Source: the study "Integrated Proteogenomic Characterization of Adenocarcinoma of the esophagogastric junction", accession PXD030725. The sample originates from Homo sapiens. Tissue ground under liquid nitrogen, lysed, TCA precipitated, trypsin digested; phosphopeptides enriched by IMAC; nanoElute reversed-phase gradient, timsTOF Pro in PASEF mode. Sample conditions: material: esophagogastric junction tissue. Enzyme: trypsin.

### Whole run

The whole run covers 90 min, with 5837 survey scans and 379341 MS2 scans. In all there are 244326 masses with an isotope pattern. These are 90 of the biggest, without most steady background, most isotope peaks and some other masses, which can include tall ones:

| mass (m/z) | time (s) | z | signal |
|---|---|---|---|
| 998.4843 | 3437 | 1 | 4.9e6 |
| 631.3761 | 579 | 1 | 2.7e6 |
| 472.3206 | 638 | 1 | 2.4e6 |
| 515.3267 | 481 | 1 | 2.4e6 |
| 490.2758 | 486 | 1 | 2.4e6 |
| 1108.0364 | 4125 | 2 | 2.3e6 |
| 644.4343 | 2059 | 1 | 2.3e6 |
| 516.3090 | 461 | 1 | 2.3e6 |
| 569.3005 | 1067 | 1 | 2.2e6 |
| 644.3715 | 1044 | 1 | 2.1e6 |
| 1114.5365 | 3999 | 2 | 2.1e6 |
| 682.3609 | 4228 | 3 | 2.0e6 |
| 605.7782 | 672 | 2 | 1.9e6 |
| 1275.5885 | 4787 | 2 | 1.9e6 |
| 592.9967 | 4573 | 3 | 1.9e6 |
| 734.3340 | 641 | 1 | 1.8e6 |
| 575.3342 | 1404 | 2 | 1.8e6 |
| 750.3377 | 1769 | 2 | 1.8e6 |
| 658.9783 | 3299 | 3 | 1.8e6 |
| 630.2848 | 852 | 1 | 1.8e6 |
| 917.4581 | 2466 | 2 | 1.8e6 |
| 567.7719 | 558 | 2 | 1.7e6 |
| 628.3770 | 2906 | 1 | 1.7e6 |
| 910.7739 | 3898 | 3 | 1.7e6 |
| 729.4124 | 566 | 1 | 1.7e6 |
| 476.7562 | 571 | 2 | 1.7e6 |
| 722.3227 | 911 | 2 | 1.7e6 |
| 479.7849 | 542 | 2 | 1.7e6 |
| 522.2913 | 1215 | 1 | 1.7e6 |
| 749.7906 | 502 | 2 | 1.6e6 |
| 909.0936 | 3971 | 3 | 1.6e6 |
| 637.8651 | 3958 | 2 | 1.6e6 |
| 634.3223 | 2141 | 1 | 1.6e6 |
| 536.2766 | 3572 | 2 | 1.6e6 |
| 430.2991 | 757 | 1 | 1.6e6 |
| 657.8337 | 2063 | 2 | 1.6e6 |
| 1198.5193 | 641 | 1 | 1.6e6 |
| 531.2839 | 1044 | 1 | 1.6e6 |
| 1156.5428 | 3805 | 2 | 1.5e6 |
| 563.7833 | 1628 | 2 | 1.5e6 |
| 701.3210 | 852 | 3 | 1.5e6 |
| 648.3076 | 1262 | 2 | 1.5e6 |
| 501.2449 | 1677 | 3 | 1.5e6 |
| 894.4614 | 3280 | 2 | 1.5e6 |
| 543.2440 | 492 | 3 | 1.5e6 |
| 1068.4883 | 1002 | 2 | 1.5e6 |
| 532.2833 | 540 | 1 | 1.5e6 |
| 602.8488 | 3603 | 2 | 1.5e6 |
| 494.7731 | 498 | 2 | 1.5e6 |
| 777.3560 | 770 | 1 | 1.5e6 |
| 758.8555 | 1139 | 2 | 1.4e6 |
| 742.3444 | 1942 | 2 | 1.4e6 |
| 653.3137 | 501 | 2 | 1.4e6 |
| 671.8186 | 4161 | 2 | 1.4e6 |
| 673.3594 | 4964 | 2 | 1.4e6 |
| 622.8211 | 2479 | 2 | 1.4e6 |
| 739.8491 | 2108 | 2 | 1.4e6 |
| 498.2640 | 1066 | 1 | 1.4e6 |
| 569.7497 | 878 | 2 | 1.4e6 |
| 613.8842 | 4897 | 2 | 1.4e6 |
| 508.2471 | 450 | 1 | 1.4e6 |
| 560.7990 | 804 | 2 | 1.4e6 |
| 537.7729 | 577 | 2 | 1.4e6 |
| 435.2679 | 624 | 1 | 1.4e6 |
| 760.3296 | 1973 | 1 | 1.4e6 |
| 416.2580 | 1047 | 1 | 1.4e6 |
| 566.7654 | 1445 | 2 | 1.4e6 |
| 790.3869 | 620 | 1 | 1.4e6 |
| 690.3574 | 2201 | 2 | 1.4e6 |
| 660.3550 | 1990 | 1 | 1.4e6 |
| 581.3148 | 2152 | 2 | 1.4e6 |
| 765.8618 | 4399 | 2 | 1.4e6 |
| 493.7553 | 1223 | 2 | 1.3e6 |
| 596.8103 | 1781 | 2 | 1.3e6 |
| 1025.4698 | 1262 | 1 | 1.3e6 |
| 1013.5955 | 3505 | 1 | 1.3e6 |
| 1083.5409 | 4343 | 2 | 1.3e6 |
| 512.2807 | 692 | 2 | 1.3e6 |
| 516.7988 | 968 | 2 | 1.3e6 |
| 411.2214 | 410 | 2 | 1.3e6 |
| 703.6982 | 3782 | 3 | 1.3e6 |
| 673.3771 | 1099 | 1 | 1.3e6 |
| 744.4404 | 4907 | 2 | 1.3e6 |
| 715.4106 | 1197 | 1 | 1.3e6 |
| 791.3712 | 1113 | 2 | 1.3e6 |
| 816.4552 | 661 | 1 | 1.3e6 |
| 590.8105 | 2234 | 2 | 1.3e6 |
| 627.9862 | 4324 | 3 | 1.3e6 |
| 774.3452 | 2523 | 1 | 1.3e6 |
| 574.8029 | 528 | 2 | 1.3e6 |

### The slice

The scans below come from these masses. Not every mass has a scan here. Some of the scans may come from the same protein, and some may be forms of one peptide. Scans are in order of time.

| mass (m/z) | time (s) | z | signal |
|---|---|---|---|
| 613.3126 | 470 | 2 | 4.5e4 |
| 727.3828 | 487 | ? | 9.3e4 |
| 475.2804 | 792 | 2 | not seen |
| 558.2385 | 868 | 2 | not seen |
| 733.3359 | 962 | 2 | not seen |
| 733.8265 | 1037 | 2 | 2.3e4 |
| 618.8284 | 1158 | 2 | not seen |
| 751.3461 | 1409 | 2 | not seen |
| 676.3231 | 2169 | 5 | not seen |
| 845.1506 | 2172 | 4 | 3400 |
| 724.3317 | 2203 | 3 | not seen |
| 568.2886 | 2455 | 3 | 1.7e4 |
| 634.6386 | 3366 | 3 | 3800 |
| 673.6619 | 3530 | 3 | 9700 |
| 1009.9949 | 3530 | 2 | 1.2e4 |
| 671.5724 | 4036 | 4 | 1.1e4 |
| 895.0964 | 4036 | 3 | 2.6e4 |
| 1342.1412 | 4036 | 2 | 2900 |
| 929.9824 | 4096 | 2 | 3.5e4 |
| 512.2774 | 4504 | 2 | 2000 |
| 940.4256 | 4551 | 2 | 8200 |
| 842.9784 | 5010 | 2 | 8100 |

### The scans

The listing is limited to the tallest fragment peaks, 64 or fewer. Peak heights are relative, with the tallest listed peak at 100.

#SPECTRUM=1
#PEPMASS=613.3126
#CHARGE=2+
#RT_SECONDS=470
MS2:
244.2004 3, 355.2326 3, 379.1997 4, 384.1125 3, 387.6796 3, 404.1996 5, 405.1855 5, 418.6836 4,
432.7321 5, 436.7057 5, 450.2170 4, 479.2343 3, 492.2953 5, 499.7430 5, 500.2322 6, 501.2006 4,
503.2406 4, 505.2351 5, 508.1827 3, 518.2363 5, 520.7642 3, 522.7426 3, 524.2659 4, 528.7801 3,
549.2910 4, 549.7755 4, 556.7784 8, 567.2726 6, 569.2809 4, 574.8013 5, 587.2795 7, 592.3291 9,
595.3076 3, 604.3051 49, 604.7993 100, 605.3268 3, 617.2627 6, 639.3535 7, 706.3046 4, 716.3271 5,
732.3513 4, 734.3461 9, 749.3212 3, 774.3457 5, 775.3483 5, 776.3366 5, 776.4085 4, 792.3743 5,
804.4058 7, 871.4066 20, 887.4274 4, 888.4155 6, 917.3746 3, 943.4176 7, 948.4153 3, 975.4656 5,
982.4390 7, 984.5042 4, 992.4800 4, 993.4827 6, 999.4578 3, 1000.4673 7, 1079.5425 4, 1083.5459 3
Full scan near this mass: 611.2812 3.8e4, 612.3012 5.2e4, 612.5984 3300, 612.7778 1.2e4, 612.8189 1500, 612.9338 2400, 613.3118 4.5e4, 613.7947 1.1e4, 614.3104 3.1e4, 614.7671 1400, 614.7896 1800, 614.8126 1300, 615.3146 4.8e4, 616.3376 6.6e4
Possible peptides:
1. ILQHFHSESK: 99%
From: Glutamine amidotransferase-like class 1 domain-containing protein 1 (GATD1, Q8NB37)
Fragment assignments: precursor-17^2+ at 604.7993; precursor-18^2+ at 604.3051; y7 at 871.4066; y6 at 734.3461; y9^2+ at 556.7784; b5 at 639.3535; y5 at 587.2795; y8-17 at 982.4390; y8^2+ at 500.2322; b8-17 at 975.4656; y6-18 at 716.3271; b4 at 492.2953; b9 at 1079.5425; y4 at 450.2170; b6 at 776.4085; b8 at 992.4800; y8 at 999.4578; b3 at 355.2326

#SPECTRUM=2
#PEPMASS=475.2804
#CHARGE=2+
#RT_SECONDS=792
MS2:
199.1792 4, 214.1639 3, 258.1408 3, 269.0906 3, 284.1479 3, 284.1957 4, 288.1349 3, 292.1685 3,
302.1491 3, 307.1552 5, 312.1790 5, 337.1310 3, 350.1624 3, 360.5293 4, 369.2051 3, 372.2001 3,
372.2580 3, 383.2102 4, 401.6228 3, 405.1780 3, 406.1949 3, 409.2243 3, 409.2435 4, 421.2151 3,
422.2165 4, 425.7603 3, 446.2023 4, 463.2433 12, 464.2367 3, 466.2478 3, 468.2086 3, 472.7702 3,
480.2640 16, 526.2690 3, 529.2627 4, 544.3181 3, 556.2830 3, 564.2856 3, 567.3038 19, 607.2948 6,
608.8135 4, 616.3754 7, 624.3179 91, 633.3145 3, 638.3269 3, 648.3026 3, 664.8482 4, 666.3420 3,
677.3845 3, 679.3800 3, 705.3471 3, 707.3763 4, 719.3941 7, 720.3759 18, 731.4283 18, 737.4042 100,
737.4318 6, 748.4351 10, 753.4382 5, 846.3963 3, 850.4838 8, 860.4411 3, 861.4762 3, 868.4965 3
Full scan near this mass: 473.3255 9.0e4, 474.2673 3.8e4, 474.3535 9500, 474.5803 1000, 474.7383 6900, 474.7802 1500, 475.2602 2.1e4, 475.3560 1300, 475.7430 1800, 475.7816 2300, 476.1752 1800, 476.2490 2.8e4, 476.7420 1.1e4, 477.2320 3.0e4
Possible peptides:
1. VILGSPAHR: 99%
From: Serine protease HTRA2, mitochondrial (HTRA2, O43464)
Fragment assignments: y7 at 737.4042; y6 at 624.3179; y5 at 567.3038; y7-17 at 720.3759; y4 at 480.2640; y4-17 at 463.2433; y8 at 850.4838; y7-18 at 719.3941; y6-17 at 607.2948; y2 at 312.1790; internal-ILG at 284.1957; y3 at 383.2102; y5^2+ at 284.1479; y7^2+ at 369.2051

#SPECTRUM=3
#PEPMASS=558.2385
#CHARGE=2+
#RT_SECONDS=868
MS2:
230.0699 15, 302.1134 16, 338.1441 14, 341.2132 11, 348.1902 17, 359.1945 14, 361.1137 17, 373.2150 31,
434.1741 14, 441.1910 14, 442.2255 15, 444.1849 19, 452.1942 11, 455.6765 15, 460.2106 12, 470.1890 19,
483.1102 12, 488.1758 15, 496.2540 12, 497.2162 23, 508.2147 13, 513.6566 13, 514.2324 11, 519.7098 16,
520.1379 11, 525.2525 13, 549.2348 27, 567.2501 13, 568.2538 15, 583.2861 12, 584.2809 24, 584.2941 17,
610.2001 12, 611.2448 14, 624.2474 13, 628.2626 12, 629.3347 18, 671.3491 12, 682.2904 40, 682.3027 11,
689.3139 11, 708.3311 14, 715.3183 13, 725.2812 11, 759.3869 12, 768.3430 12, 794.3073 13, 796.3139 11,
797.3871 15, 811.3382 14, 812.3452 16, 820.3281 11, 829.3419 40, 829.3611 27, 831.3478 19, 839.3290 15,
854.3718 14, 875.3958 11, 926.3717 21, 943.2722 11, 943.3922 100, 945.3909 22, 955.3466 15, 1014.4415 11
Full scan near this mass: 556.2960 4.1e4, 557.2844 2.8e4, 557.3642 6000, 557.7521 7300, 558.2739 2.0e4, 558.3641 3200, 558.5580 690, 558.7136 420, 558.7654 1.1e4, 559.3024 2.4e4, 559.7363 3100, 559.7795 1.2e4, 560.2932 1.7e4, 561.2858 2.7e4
Possible peptides: no reliable match

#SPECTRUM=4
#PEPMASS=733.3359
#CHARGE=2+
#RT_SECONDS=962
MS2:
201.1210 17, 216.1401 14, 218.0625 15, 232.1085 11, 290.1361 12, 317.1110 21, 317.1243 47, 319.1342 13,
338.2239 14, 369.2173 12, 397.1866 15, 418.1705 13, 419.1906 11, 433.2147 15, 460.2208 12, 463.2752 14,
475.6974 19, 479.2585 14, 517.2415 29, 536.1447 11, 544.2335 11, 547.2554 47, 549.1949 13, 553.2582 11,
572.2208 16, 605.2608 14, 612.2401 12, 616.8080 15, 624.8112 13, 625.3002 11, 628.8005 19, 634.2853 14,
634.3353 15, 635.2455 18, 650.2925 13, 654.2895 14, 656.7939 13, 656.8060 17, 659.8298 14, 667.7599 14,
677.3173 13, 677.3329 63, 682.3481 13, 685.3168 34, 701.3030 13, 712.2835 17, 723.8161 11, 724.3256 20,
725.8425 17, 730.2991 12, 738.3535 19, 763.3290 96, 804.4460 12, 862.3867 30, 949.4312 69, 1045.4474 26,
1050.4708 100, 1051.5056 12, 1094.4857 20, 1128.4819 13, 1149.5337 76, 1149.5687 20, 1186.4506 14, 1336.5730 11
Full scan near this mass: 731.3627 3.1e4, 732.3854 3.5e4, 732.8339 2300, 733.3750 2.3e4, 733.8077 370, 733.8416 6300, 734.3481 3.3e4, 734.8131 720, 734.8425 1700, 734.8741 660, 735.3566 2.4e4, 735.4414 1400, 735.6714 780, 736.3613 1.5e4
Possible peptides:
1. GC[Carbamidomethyl]VVTSVESNSNGR: 99%
From: Pleckstrin (PLEK, P08567)
Fragment assignments: y10 at 1050.4708; y7 at 763.3290; y11 at 1149.5337; y9 at 949.4312; b3 at 317.1243; y5 at 547.2554; b7-18 at 685.3168; y8 at 862.3867; b5 at 517.2415; precursor-18^2+ at 724.3256; internal-VT at 201.1210; y4 at 433.2147; b2 at 218.0625; y6 at 634.2853; y12^2+ at 624.8112; internal-C[Carbamidomethyl]VVT at 460.2208

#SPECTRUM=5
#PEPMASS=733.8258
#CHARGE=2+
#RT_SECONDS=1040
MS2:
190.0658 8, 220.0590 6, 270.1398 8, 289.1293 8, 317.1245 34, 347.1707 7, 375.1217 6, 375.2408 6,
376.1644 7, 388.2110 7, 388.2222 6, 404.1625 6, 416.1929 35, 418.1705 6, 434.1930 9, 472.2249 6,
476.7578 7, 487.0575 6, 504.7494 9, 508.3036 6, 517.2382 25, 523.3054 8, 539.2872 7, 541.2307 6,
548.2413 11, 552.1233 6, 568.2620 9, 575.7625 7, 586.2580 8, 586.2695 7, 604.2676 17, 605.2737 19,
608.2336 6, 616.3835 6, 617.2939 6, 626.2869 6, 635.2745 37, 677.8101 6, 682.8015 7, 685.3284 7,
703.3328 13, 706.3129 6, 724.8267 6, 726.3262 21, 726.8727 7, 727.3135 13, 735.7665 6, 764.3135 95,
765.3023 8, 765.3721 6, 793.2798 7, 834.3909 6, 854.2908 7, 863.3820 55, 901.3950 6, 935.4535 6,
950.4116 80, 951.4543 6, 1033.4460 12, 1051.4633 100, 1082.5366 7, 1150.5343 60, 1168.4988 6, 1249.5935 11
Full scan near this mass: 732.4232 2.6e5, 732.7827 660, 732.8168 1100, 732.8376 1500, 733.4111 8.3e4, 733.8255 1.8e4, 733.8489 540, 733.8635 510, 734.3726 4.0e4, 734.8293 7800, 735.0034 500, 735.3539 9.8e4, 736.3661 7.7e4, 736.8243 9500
Compared with scan 4, this peptide measures about 0.98 Da heavier. Shared peaks include that scan's b3 and b5. Moved by the same mass: that scan's y4 to 434.1930, y5 to 548.2413, y6 to 635.2745, y7 to 764.3135, y8 to 863.3820.
Possible peptides:
1. GC[Carbamidomethyl]VVTSVESNSN[Deamidated]GR: 70%
2. GC[Carbamidomethyl]VVTSVESN[Deamidated]SNGR: 20%
From: Pleckstrin (PLEK, P08567)
Fragment assignments for the first candidate: y10 at 1051.4633; y7 at 764.3135; y9 at 950.4116; y11 at 1150.5343; y8 at 863.3820; y6 at 635.2745; b4 at 416.1929; b3 at 317.1245; b5 at 517.2382; b6 at 604.2676; b7 at 703.3328; b10 at 1033.4460; y5 at 548.2413; y12 at 1249.5935; y4 at 434.1930; a2 at 190.0658; a3 at 289.1293; y11^2+ at 575.7625; y3 at 347.1707; b6-18 at 586.2695; b7-18 at 685.3284; b9-18 at 901.3950; precursor-18^2+ at 724.8267

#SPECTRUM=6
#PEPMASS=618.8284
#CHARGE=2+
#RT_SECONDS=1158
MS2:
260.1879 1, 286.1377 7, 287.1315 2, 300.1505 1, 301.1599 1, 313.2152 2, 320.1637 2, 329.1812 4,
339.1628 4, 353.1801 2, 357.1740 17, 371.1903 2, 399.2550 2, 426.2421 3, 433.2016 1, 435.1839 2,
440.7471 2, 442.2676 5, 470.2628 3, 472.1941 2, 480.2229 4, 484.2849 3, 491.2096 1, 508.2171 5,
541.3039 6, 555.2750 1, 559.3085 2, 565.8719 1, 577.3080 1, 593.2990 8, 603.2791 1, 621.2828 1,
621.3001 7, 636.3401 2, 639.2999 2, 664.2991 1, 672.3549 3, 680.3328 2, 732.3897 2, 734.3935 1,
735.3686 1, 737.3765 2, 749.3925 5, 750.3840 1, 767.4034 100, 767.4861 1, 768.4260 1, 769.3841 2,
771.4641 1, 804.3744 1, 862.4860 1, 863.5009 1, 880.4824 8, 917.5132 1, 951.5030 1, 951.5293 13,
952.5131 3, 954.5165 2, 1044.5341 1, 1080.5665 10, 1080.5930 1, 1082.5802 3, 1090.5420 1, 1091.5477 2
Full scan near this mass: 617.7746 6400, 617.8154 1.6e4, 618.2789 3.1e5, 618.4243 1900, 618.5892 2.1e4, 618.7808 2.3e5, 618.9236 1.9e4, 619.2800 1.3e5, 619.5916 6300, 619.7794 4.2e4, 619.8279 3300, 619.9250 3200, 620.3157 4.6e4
Possible peptides:
1. GVEAIPEGSHIK: 99%
From: Mesoderm induction early response protein 1 (MIER1, Q8N108)
Fragment assignments: y7 at 767.4034; b4 at 357.1740; y9 at 951.5293; y10 at 1080.5665; y8 at 880.4824; internal-PEGSHI at 621.3001; b3 at 286.1377; y5 at 541.3039; y7-18 at 749.3925; a4 at 329.1812; b4-18 at 339.1628; b10-18^2+ at 480.2229; b5 at 470.2628; y4 at 484.2849; y8^2+ at 440.7471; y7-17 at 750.3840; y8-18 at 862.4860; b8-18 at 735.3686; b11 at 1090.5420

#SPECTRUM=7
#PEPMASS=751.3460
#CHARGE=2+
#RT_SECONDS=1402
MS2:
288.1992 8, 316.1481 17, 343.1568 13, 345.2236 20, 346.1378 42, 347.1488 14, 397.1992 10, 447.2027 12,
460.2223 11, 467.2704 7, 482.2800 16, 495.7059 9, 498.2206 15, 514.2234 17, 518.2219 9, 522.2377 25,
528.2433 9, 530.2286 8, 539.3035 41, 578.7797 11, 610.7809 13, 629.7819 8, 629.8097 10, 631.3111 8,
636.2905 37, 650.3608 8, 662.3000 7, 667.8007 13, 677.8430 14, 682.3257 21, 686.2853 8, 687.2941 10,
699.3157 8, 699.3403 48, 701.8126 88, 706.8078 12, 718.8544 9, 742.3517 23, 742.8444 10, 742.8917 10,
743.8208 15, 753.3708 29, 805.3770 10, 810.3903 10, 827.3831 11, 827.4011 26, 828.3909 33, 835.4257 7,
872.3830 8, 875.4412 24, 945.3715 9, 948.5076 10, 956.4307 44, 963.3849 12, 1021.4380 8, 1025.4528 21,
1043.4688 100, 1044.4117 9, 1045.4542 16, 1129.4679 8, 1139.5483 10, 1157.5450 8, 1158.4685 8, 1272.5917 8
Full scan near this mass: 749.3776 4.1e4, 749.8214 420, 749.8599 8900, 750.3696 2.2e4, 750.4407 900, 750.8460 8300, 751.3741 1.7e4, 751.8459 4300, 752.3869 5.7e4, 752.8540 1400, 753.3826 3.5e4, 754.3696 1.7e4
Possible peptides:
1. VMDLSEQC[Carbamidomethyl]GHGLR: 99%
From: GTP-binding protein 4 (GTPBP4, Q9BZE4)
Fragment assignments: y9 at 1043.4688; y12^2+ at 701.8126; y6 at 699.3403; y8 at 956.4307; b3 at 346.1378; y5 at 539.3035; y11^2+ at 636.2905; y7 at 827.4011; y9^2+ at 522.2377; precursor-18^2+ at 742.3517; y9-18 at 1025.4528; y3 at 345.2236; internal-DLS at 316.1481; y4 at 482.2800; b8 at 963.3849; y10^2+ at 578.7797; precursor-17^2+ at 742.8444; b5-18 at 528.2433; b8-18 at 945.3715; y2 at 288.1992

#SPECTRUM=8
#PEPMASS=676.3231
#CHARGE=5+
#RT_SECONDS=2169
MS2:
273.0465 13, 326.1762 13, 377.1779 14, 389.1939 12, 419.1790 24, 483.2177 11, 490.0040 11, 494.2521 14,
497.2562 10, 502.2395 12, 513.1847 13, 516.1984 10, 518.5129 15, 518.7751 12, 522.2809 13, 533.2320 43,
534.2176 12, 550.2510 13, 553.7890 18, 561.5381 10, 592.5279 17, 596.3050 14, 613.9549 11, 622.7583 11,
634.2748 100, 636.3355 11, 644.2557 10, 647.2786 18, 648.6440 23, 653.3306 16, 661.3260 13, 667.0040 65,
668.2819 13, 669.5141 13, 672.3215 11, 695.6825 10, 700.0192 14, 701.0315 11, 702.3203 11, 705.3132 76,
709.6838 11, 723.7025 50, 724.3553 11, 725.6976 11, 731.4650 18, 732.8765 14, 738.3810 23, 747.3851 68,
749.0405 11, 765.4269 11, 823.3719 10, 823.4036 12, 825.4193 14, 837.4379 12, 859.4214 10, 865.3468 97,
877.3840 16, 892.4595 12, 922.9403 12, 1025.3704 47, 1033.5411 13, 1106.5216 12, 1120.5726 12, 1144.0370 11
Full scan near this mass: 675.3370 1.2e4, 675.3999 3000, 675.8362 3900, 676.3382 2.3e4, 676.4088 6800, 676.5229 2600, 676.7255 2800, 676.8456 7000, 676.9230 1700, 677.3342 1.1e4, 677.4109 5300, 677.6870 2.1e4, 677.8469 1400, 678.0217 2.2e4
Possible peptides:
1. ILQHFHSESKPIC[Carbamidomethyl]AVGHGVAALC[Carbamidomethyl]C[Carbamidomethyl]ATNEDR: 90%
From: Glutamine amidotransferase-like class 1 domain-containing protein 1 (GATD1, Q8NB37)
Fragment assignments: y5 at 634.2748; y7 at 865.3468; y6 at 705.3132; b21^3+ at 747.3851; b18^3+ at 667.0040; b20^3+ at 723.7025; y8 at 1025.3704; y4 at 533.2320; b19^3+ at 700.0192; internal-QHFH at 550.2510; y8^2+ at 513.1847; b21^2+ at 1120.5726; y4-17 at 516.1984

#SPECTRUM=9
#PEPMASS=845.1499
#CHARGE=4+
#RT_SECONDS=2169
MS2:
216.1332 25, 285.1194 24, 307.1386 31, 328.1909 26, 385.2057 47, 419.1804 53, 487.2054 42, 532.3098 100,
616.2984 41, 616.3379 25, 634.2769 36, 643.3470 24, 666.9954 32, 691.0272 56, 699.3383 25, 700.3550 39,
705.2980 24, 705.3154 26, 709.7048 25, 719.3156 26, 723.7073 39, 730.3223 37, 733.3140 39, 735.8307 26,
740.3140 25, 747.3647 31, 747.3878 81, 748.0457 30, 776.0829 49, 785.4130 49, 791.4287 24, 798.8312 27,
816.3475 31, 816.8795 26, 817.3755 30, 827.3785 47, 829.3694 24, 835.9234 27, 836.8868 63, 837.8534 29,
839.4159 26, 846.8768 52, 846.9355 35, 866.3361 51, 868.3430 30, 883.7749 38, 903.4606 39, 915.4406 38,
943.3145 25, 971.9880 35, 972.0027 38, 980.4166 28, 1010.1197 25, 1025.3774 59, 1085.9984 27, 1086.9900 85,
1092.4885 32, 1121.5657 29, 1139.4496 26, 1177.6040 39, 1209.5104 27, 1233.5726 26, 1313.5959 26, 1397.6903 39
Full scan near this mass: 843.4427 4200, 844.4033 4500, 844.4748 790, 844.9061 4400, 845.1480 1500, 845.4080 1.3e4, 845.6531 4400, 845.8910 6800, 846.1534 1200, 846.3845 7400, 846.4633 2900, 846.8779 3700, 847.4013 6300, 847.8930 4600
Same neutral mass as scan 8, in a different charge state and at about the same time. Recurring here: scan 8's b18^3+, b20^3+, b21^3+, y5, y6 and y8.
Possible peptides:
1. ILQHFHSESKPIC[Carbamidomethyl]AVGHGVAALC[Carbamidomethyl]C[Carbamidomethyl]ATNEDR: 90%
From: Glutamine amidotransferase-like class 1 domain-containing protein 1 (GATD1, Q8NB37)
Fragment assignments: b21^3+ at 747.3878; y8 at 1025.3774; y3 at 419.1804; b20^3+ at 723.7073; b25^3+ at 915.4406; y5 at 634.2769; b18^3+ at 666.9954; y20^2+ at 1085.9984; y10 at 1209.5104; y6 at 705.3154; y29^4+ at 816.8795

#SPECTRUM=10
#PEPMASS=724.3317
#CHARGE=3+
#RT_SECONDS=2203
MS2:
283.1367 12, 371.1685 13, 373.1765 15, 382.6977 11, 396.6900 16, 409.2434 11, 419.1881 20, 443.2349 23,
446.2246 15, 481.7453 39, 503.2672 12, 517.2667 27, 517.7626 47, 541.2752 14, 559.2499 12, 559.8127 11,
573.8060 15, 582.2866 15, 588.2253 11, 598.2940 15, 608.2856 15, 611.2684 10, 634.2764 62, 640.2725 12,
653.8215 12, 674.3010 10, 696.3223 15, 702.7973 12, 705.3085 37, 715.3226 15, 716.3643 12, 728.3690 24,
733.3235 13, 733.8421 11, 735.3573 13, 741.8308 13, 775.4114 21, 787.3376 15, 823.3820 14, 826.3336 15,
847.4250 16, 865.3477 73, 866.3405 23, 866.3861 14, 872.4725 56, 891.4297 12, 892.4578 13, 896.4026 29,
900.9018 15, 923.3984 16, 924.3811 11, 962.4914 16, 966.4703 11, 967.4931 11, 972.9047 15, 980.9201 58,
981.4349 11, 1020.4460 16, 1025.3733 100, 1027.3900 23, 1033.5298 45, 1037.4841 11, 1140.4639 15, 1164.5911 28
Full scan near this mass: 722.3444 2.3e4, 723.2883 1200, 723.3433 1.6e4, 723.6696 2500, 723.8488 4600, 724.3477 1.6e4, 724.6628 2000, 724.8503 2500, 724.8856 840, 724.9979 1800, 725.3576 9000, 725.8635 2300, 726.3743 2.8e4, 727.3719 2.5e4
Against scan 9, the neutral mass is about 1206.60 Da lighter. Shared peaks include that scan's y3, y5, y6 and y8.
Possible peptides:
1. PIC[Carbamidomethyl]AVGHGVAALC[Carbamidomethyl]C[Carbamidomethyl]ATNEDR: 99%
From: Glutamine amidotransferase-like class 1 domain-containing protein 1 (GATD1, Q8NB37)
Fragment assignments: y8 at 1025.3733; y7 at 865.3477; y5 at 634.2764; y18^2+ at 980.9201; b11 at 1033.5298; b10^2+ at 481.7453; y6 at 705.3085; b11^2+ at 517.2667; y3 at 419.1881; b8^2+ at 396.6900; b10 at 962.4914; b12^2+ at 573.8060; b6 at 598.2940; y17^2+ at 900.9018; y14^2+ at 787.3376; b9^2+ at 446.2246; b5 at 541.2752; b7 at 735.3573; b3 at 371.1685; b13^2+ at 653.8215; b14^2+ at 733.8421; y19^2+ at 1037.4841

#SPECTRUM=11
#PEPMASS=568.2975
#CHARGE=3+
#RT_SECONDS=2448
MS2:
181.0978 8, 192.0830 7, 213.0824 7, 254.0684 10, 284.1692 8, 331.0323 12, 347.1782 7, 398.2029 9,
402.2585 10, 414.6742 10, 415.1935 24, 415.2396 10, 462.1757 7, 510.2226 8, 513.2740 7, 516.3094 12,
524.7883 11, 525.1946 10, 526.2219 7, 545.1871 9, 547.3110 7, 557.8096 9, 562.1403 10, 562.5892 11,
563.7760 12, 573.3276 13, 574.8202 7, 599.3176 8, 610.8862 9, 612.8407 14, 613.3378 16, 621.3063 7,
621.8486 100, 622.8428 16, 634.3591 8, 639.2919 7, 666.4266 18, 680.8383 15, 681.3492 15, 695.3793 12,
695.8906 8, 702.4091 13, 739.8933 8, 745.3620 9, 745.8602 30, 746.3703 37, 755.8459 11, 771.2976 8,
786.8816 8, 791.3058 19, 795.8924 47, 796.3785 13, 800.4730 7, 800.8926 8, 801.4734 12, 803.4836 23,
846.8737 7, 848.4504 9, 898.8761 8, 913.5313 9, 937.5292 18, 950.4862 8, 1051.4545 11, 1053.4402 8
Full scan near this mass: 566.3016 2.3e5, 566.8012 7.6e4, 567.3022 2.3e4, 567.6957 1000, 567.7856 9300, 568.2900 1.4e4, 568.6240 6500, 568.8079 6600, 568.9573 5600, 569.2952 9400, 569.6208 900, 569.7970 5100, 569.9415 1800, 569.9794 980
Possible peptides:
1. EPSFPDVQHGVLIHK: 90%
From: Serine protease HTRA2, mitochondrial (HTRA2, O43464)
Fragment assignments: y11^2+ at 621.8486; y7 at 803.4836; y6 at 666.4266; y11-17^2+ at 613.3378; y11-18^2+ at 612.8407; y10^2+ at 573.3276; y12^2+ at 695.3793; b9-18^2+ at 510.2226; y2 at 284.1692

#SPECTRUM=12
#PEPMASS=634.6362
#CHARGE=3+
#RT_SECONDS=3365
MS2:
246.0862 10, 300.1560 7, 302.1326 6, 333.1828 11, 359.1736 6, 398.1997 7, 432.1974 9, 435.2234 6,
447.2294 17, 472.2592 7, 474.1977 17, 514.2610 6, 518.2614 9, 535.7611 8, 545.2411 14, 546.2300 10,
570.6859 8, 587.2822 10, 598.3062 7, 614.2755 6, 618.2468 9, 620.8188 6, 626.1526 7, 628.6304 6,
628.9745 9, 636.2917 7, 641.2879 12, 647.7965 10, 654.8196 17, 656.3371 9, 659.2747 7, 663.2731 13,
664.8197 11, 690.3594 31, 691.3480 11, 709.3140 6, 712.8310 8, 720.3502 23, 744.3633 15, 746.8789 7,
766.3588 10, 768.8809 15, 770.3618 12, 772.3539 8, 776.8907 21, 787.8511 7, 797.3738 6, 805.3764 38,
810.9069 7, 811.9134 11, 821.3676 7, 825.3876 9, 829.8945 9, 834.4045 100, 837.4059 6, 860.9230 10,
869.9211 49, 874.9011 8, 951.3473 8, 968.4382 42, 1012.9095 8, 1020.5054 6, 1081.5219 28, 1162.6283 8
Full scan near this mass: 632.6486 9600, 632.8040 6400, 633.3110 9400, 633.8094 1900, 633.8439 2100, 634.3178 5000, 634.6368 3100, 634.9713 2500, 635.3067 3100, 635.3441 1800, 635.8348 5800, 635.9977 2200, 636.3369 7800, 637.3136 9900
Possible peptides:
1. YADLMNILYDKDHYK: 99%
From: GTP-binding protein 4 (GTPBP4, Q9BZE4)
Fragment assignments: y13^2+ at 834.4045; y14^2+ at 869.9211; y7 at 968.4382; y6 at 805.3764; y5 at 690.3594; y8 at 1081.5219; y11^2+ at 720.3502; y12^2+ at 776.8907; internal-DLMN at 474.1977; y10^2+ at 654.8196; y3 at 447.2294; y14-18^2+ at 860.9230; y12^3+ at 518.2614; y13-18^2+ at 825.3876; internal-ADL at 300.1560; b13-18^2+ at 787.8511; b7 at 821.3676; internal-LMNI at 472.2592; internal-LMN at 359.1736; precursor-18^3+ at 628.6304

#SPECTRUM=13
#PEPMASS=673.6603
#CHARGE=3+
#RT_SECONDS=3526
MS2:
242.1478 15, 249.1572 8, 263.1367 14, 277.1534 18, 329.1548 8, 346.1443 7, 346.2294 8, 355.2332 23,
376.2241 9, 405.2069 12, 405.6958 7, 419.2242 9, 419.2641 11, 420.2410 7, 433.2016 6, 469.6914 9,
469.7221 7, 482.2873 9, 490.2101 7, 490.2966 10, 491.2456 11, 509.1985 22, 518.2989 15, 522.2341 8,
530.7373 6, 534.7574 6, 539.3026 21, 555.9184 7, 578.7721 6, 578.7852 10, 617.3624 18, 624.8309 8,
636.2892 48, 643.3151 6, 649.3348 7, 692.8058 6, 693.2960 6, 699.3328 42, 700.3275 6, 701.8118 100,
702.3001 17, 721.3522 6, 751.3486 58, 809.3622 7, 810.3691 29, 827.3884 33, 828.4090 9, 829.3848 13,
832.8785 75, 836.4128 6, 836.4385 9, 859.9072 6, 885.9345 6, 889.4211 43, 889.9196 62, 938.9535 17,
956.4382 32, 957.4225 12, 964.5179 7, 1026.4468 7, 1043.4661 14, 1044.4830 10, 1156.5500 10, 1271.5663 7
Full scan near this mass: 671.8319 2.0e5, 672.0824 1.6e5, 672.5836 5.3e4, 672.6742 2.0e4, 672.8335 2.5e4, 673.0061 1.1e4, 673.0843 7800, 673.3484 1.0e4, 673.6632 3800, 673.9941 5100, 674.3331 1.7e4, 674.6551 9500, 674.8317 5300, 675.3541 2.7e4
Against scan 7, the neutral mass is about 517.28 Da heavier. Recurring here: that scan's y6, y7, y8, y9, y9^2+, y10^2+, y11^2+ and y12^2+.
Possible peptides:
1. AAVLYVMDLSEQC[Carbamidomethyl]GHGLR: 99%
From: GTP-binding protein 4 (GTPBP4, Q9BZE4)
Fragment assignments: y12^2+ at 701.8118; y14^2+ at 832.8785; y15^2+ 13C at 889.9196; y13^2+ at 751.3486; y11^2+ at 636.2892; y15^2+ at 889.4211; y6 at 699.3328; y7 at 827.3884; y8 at 956.4382; y7-17 at 810.3691; b4 at 355.2332; y5 at 539.3026; b6 at 617.3624; internal-LY at 277.1534; y16^2+ at 938.9535; b5 at 518.2989; b3 at 242.1478; internal-YV at 263.1367; y9 at 1043.4661; b15-17^2+ at 829.3848; y10 at 1156.5500; y10^2+ at 578.7852; y4 at 482.2873; internal-VLY at 376.2241; y9^2+ at 522.2341; internal-LY-28 at 249.1572; y11 at 1271.5663; y9-17 at 1026.4468; internal-VMD at 346.1443; y8-18^2+ at 469.7221; y12-18^2+ at 692.8058; y12-17^2+ at 693.2960

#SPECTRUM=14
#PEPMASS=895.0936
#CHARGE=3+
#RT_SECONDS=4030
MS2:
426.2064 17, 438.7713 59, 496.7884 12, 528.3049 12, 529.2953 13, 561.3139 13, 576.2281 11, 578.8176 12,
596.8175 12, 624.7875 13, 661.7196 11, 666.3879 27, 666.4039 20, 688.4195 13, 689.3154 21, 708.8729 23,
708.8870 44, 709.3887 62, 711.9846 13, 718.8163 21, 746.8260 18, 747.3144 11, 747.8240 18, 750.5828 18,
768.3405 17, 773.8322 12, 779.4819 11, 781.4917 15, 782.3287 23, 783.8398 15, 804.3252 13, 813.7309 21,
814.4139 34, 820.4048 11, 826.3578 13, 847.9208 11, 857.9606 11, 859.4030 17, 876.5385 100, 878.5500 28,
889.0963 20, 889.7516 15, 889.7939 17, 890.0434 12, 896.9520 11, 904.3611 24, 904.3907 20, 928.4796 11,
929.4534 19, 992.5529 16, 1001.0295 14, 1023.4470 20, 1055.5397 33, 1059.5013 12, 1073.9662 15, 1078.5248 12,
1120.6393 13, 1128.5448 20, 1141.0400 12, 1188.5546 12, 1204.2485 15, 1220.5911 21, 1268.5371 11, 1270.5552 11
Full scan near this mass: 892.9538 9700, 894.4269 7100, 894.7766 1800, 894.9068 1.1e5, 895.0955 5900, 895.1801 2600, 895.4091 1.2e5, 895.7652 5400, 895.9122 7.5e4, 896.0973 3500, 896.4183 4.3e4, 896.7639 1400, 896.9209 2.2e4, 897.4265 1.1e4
Possible peptides:
1. EDPAYLHYYDPAGAEDPLGAIHLR: 90%
From: Pleckstrin (PLEK, P08567)
Fragment assignments: y8 at 876.5385; y14^2+ 13C at 709.3887; y8^2+ at 438.7713; y14^2+ at 708.8870; b14^2+ at 782.3287; b6 at 689.3154; y6 at 666.4039; precursor-18^3+ at 889.0963; b16^2+ at 904.3907; y17^2+ at 929.4534; b13^2+ at 746.8260; b7 at 826.3578; b5 at 576.2281; y7 at 779.4819; y16^2+ at 847.9208

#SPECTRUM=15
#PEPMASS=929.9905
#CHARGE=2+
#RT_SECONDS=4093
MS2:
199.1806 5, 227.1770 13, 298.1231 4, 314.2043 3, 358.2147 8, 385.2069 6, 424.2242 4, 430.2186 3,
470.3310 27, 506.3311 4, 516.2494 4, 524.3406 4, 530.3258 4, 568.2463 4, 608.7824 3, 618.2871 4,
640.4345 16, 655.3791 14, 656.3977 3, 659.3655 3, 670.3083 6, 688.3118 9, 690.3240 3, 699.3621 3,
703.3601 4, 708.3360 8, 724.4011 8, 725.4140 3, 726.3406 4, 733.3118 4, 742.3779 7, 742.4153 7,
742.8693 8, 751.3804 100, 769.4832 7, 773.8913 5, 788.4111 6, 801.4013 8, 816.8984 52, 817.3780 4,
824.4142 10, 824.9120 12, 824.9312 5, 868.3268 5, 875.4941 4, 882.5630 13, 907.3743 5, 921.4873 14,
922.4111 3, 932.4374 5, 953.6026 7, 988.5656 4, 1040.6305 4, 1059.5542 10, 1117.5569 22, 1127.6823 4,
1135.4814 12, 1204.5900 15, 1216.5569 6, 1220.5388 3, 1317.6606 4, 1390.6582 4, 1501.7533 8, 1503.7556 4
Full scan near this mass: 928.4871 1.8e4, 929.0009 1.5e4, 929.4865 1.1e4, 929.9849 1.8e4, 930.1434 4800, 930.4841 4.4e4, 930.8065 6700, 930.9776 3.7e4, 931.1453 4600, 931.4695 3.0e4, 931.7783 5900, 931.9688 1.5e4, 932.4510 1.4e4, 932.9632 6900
Possible peptides:
1. ILMPSLSPTMEEGNIVK: 99%
From: Pyruvate dehydrogenase protein X component, mitochondrial (PDHX, O00330)
Fragment assignments: y14^2+ at 751.3804; y15^2+ at 816.8984; y10 at 1117.5569; y11 at 1204.5900; precursor-17^2+ at 921.4873; b6 at 655.3791; b2 at 227.1770; y14-17^2+ at 742.8693; y14 at 1501.7533; b3 at 358.2147; b7-18 at 724.4011; b7 at 742.4153; y14-18^2+ at 742.3779; y7 at 788.4111; internal-PSLS at 385.2069; a2 at 199.1806; y5 at 530.3258; y12 at 1317.6606; y6 at 659.3655

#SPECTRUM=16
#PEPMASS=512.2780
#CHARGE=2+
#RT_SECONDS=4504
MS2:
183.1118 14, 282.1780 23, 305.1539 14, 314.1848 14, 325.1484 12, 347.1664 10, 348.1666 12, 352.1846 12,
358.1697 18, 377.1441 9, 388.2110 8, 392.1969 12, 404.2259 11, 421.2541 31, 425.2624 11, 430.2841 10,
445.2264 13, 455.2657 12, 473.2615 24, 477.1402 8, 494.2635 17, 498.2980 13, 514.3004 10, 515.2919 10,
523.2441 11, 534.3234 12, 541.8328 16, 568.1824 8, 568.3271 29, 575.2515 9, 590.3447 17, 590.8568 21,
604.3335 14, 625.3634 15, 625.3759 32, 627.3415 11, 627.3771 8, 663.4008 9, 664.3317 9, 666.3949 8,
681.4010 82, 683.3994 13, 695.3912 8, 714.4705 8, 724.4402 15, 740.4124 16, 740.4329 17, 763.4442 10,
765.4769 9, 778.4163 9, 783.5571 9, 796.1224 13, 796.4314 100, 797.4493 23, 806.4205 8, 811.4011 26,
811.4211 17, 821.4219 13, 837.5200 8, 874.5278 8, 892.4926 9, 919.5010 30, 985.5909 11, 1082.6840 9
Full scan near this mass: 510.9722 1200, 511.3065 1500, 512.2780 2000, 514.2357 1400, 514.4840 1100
Possible peptides:
1. NLDLFVFR: 99%
From: Palmitoyltransferase ZDHHC21 (ZDHHC21, Q8IVQ6)
Fragment assignments: y6 at 796.4314; y5 at 681.4010; y3 at 421.2541; y4 at 568.3271; y7^2+ at 455.2657; b3-18 at 325.1484; y3-17 at 404.2259; y7-17 at 892.4926; y6-18 at 778.4163

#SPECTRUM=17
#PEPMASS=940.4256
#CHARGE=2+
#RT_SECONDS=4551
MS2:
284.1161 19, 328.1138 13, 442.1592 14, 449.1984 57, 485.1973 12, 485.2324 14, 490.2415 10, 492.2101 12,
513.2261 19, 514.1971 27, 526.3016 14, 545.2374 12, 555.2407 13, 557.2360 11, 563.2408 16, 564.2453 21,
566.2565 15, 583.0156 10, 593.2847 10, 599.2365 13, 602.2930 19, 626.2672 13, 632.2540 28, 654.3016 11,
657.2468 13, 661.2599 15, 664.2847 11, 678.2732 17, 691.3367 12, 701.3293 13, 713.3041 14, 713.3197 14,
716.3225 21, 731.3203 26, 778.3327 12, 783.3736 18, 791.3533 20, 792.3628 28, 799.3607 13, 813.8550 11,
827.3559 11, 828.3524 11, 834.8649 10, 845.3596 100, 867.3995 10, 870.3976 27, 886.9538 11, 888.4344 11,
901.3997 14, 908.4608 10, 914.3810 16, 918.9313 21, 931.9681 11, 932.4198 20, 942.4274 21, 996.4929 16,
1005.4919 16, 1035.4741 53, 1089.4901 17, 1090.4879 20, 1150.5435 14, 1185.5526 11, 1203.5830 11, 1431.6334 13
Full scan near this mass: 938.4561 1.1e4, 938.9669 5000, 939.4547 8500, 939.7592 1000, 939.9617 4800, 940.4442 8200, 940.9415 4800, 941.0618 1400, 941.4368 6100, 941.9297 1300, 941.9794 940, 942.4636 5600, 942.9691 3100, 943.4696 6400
Possible peptides:
1. SAVDGTAENPFLDNPDAF: 90%
From: Pleckstrin (PLEK, P08567)
Fragment assignments: b9 at 845.3596; y4 at 449.1984; y9 at 1035.4741; b8 at 731.3203; b10 at 942.4274; y7 at 791.3533; b11 13C at 1090.4879; b6-18 at 513.2261; b11 at 1089.4901; y6 at 678.2732; y5 at 563.2408; b8-18 at 713.3041; b14 at 1431.6334; y5-18 at 545.2374; b12-17 at 1185.5526; b9-17 at 828.3524; b9-18 at 827.3559

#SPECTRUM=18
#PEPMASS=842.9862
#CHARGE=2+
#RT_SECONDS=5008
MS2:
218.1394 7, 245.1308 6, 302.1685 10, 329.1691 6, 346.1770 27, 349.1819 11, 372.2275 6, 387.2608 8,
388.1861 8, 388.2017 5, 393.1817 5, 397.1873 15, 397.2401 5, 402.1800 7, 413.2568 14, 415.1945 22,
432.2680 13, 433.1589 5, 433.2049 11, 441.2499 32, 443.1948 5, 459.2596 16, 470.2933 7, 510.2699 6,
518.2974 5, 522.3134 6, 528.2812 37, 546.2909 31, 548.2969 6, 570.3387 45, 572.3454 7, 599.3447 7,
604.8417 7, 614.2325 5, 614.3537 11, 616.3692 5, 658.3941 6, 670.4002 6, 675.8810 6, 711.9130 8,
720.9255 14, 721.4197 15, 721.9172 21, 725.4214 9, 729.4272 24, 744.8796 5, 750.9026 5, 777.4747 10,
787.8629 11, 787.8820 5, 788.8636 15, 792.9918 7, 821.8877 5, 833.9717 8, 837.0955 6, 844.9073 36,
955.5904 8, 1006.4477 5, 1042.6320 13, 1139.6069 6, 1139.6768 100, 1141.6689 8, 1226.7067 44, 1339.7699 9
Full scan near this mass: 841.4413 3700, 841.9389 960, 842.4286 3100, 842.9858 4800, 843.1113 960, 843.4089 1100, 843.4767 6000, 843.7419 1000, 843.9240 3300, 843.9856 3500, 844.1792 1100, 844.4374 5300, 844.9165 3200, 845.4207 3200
Possible peptides:
1. MLTLSPSILAELQLR: 99%
From: Serine protease HTRA2, mitochondrial (HTRA2, O43464)
Fragment assignments: y10 at 1139.6768; y10^2+ at 570.3387; y11 at 1226.7067; b5-18 at 528.2812; b4-18 at 441.2499; b5 at 546.2909; b3 at 346.1770; y6 at 729.4272; b4 at 459.2596; y13^2+ at 720.9255; y9 at 1042.6320; internal-TLS at 302.1685; y14^2+ at 777.4747; y12 at 1339.7699; y8 at 955.5904; y13-18^2+ at 711.9130; precursor-18^2+ at 833.9717; y11-18^2+ at 604.8417; y12^2+ at 670.4002; y5 at 658.3941; b2 at 245.1308; a5 at 518.2974

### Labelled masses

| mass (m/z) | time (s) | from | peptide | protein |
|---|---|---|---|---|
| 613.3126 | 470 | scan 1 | ILQHFHSESK | GATD1 |
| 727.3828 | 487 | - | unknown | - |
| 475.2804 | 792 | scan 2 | VILGSPAHR | HTRA2 |
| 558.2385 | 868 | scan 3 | unknown | - |
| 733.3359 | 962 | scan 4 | GC[Carbamidomethyl]VVTSVESNSNGR | PLEK |
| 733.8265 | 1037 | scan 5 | GC[Carbamidomethyl]VVTSVESNSN[Deamidated]GR (site uncertain) | PLEK |
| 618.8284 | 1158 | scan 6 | GVEAIPEGSHIK | MIER1 |
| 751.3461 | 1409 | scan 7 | VMDLSEQC[Carbamidomethyl]GHGLR | GTPBP4 |
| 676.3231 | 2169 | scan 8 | ILQHFHSESKPIC[Carbamidomethyl]AVGHGVAALC[Carbamidomethyl]C[Carbamidomethyl]ATNEDR | GATD1 |
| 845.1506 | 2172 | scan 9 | ILQHFHSESKPIC[Carbamidomethyl]AVGHGVAALC[Carbamidomethyl]C[Carbamidomethyl]ATNEDR | GATD1 |
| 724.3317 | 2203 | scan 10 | PIC[Carbamidomethyl]AVGHGVAALC[Carbamidomethyl]C[Carbamidomethyl]ATNEDR | GATD1 |
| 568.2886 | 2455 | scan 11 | EPSFPDVQHGVLIHK | HTRA2 |
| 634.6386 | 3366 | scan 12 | YADLMNILYDKDHYK | GTPBP4 |
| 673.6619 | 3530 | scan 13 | AAVLYVMDLSEQC[Carbamidomethyl]GHGLR | GTPBP4 |
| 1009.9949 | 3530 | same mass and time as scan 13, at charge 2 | AAVLYVMDLSEQC[Carbamidomethyl]GHGLR | GTPBP4 |
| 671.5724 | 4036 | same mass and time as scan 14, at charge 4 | EDPAYLHYYDPAGAEDPLGAIHLR | PLEK |
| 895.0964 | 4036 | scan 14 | EDPAYLHYYDPAGAEDPLGAIHLR | PLEK |
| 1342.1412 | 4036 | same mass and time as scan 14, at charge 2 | EDPAYLHYYDPAGAEDPLGAIHLR | PLEK |
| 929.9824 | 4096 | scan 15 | ILMPSLSPTMEEGNIVK | PDHX |
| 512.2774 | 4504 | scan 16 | NLDLFVFR | ZDHHC21 |
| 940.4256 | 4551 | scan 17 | SAVDGTAENPFLDNPDAF | PLEK |
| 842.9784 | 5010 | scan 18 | MLTLSPSILAELQLR | HTRA2 |

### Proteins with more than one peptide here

- Scans 1, 8, 9 and 10: 3 peptides of Glutamine amidotransferase-like class 1 domain-containing protein 1 (GATD1, Q8NB37). These scans cover residues 110-139 of its 220 residues.
- Scans 2, 11 and 18: 3 peptides of Serine protease HTRA2, mitochondrial (HTRA2, O43464). These scans cover residues 366-404 of its 458 residues.
- Scans 4, 5, 14 and 17: 3 peptides of Pleckstrin (PLEK, P08567). These scans cover residues 199-216 and 270-307 of its 350 residues.
- Scans 7, 12 and 13: 3 peptides of GTP-binding protein 4 (GTPBP4, Q9BZE4). These scans cover residues 79-93 and 249-266 of its 634 residues.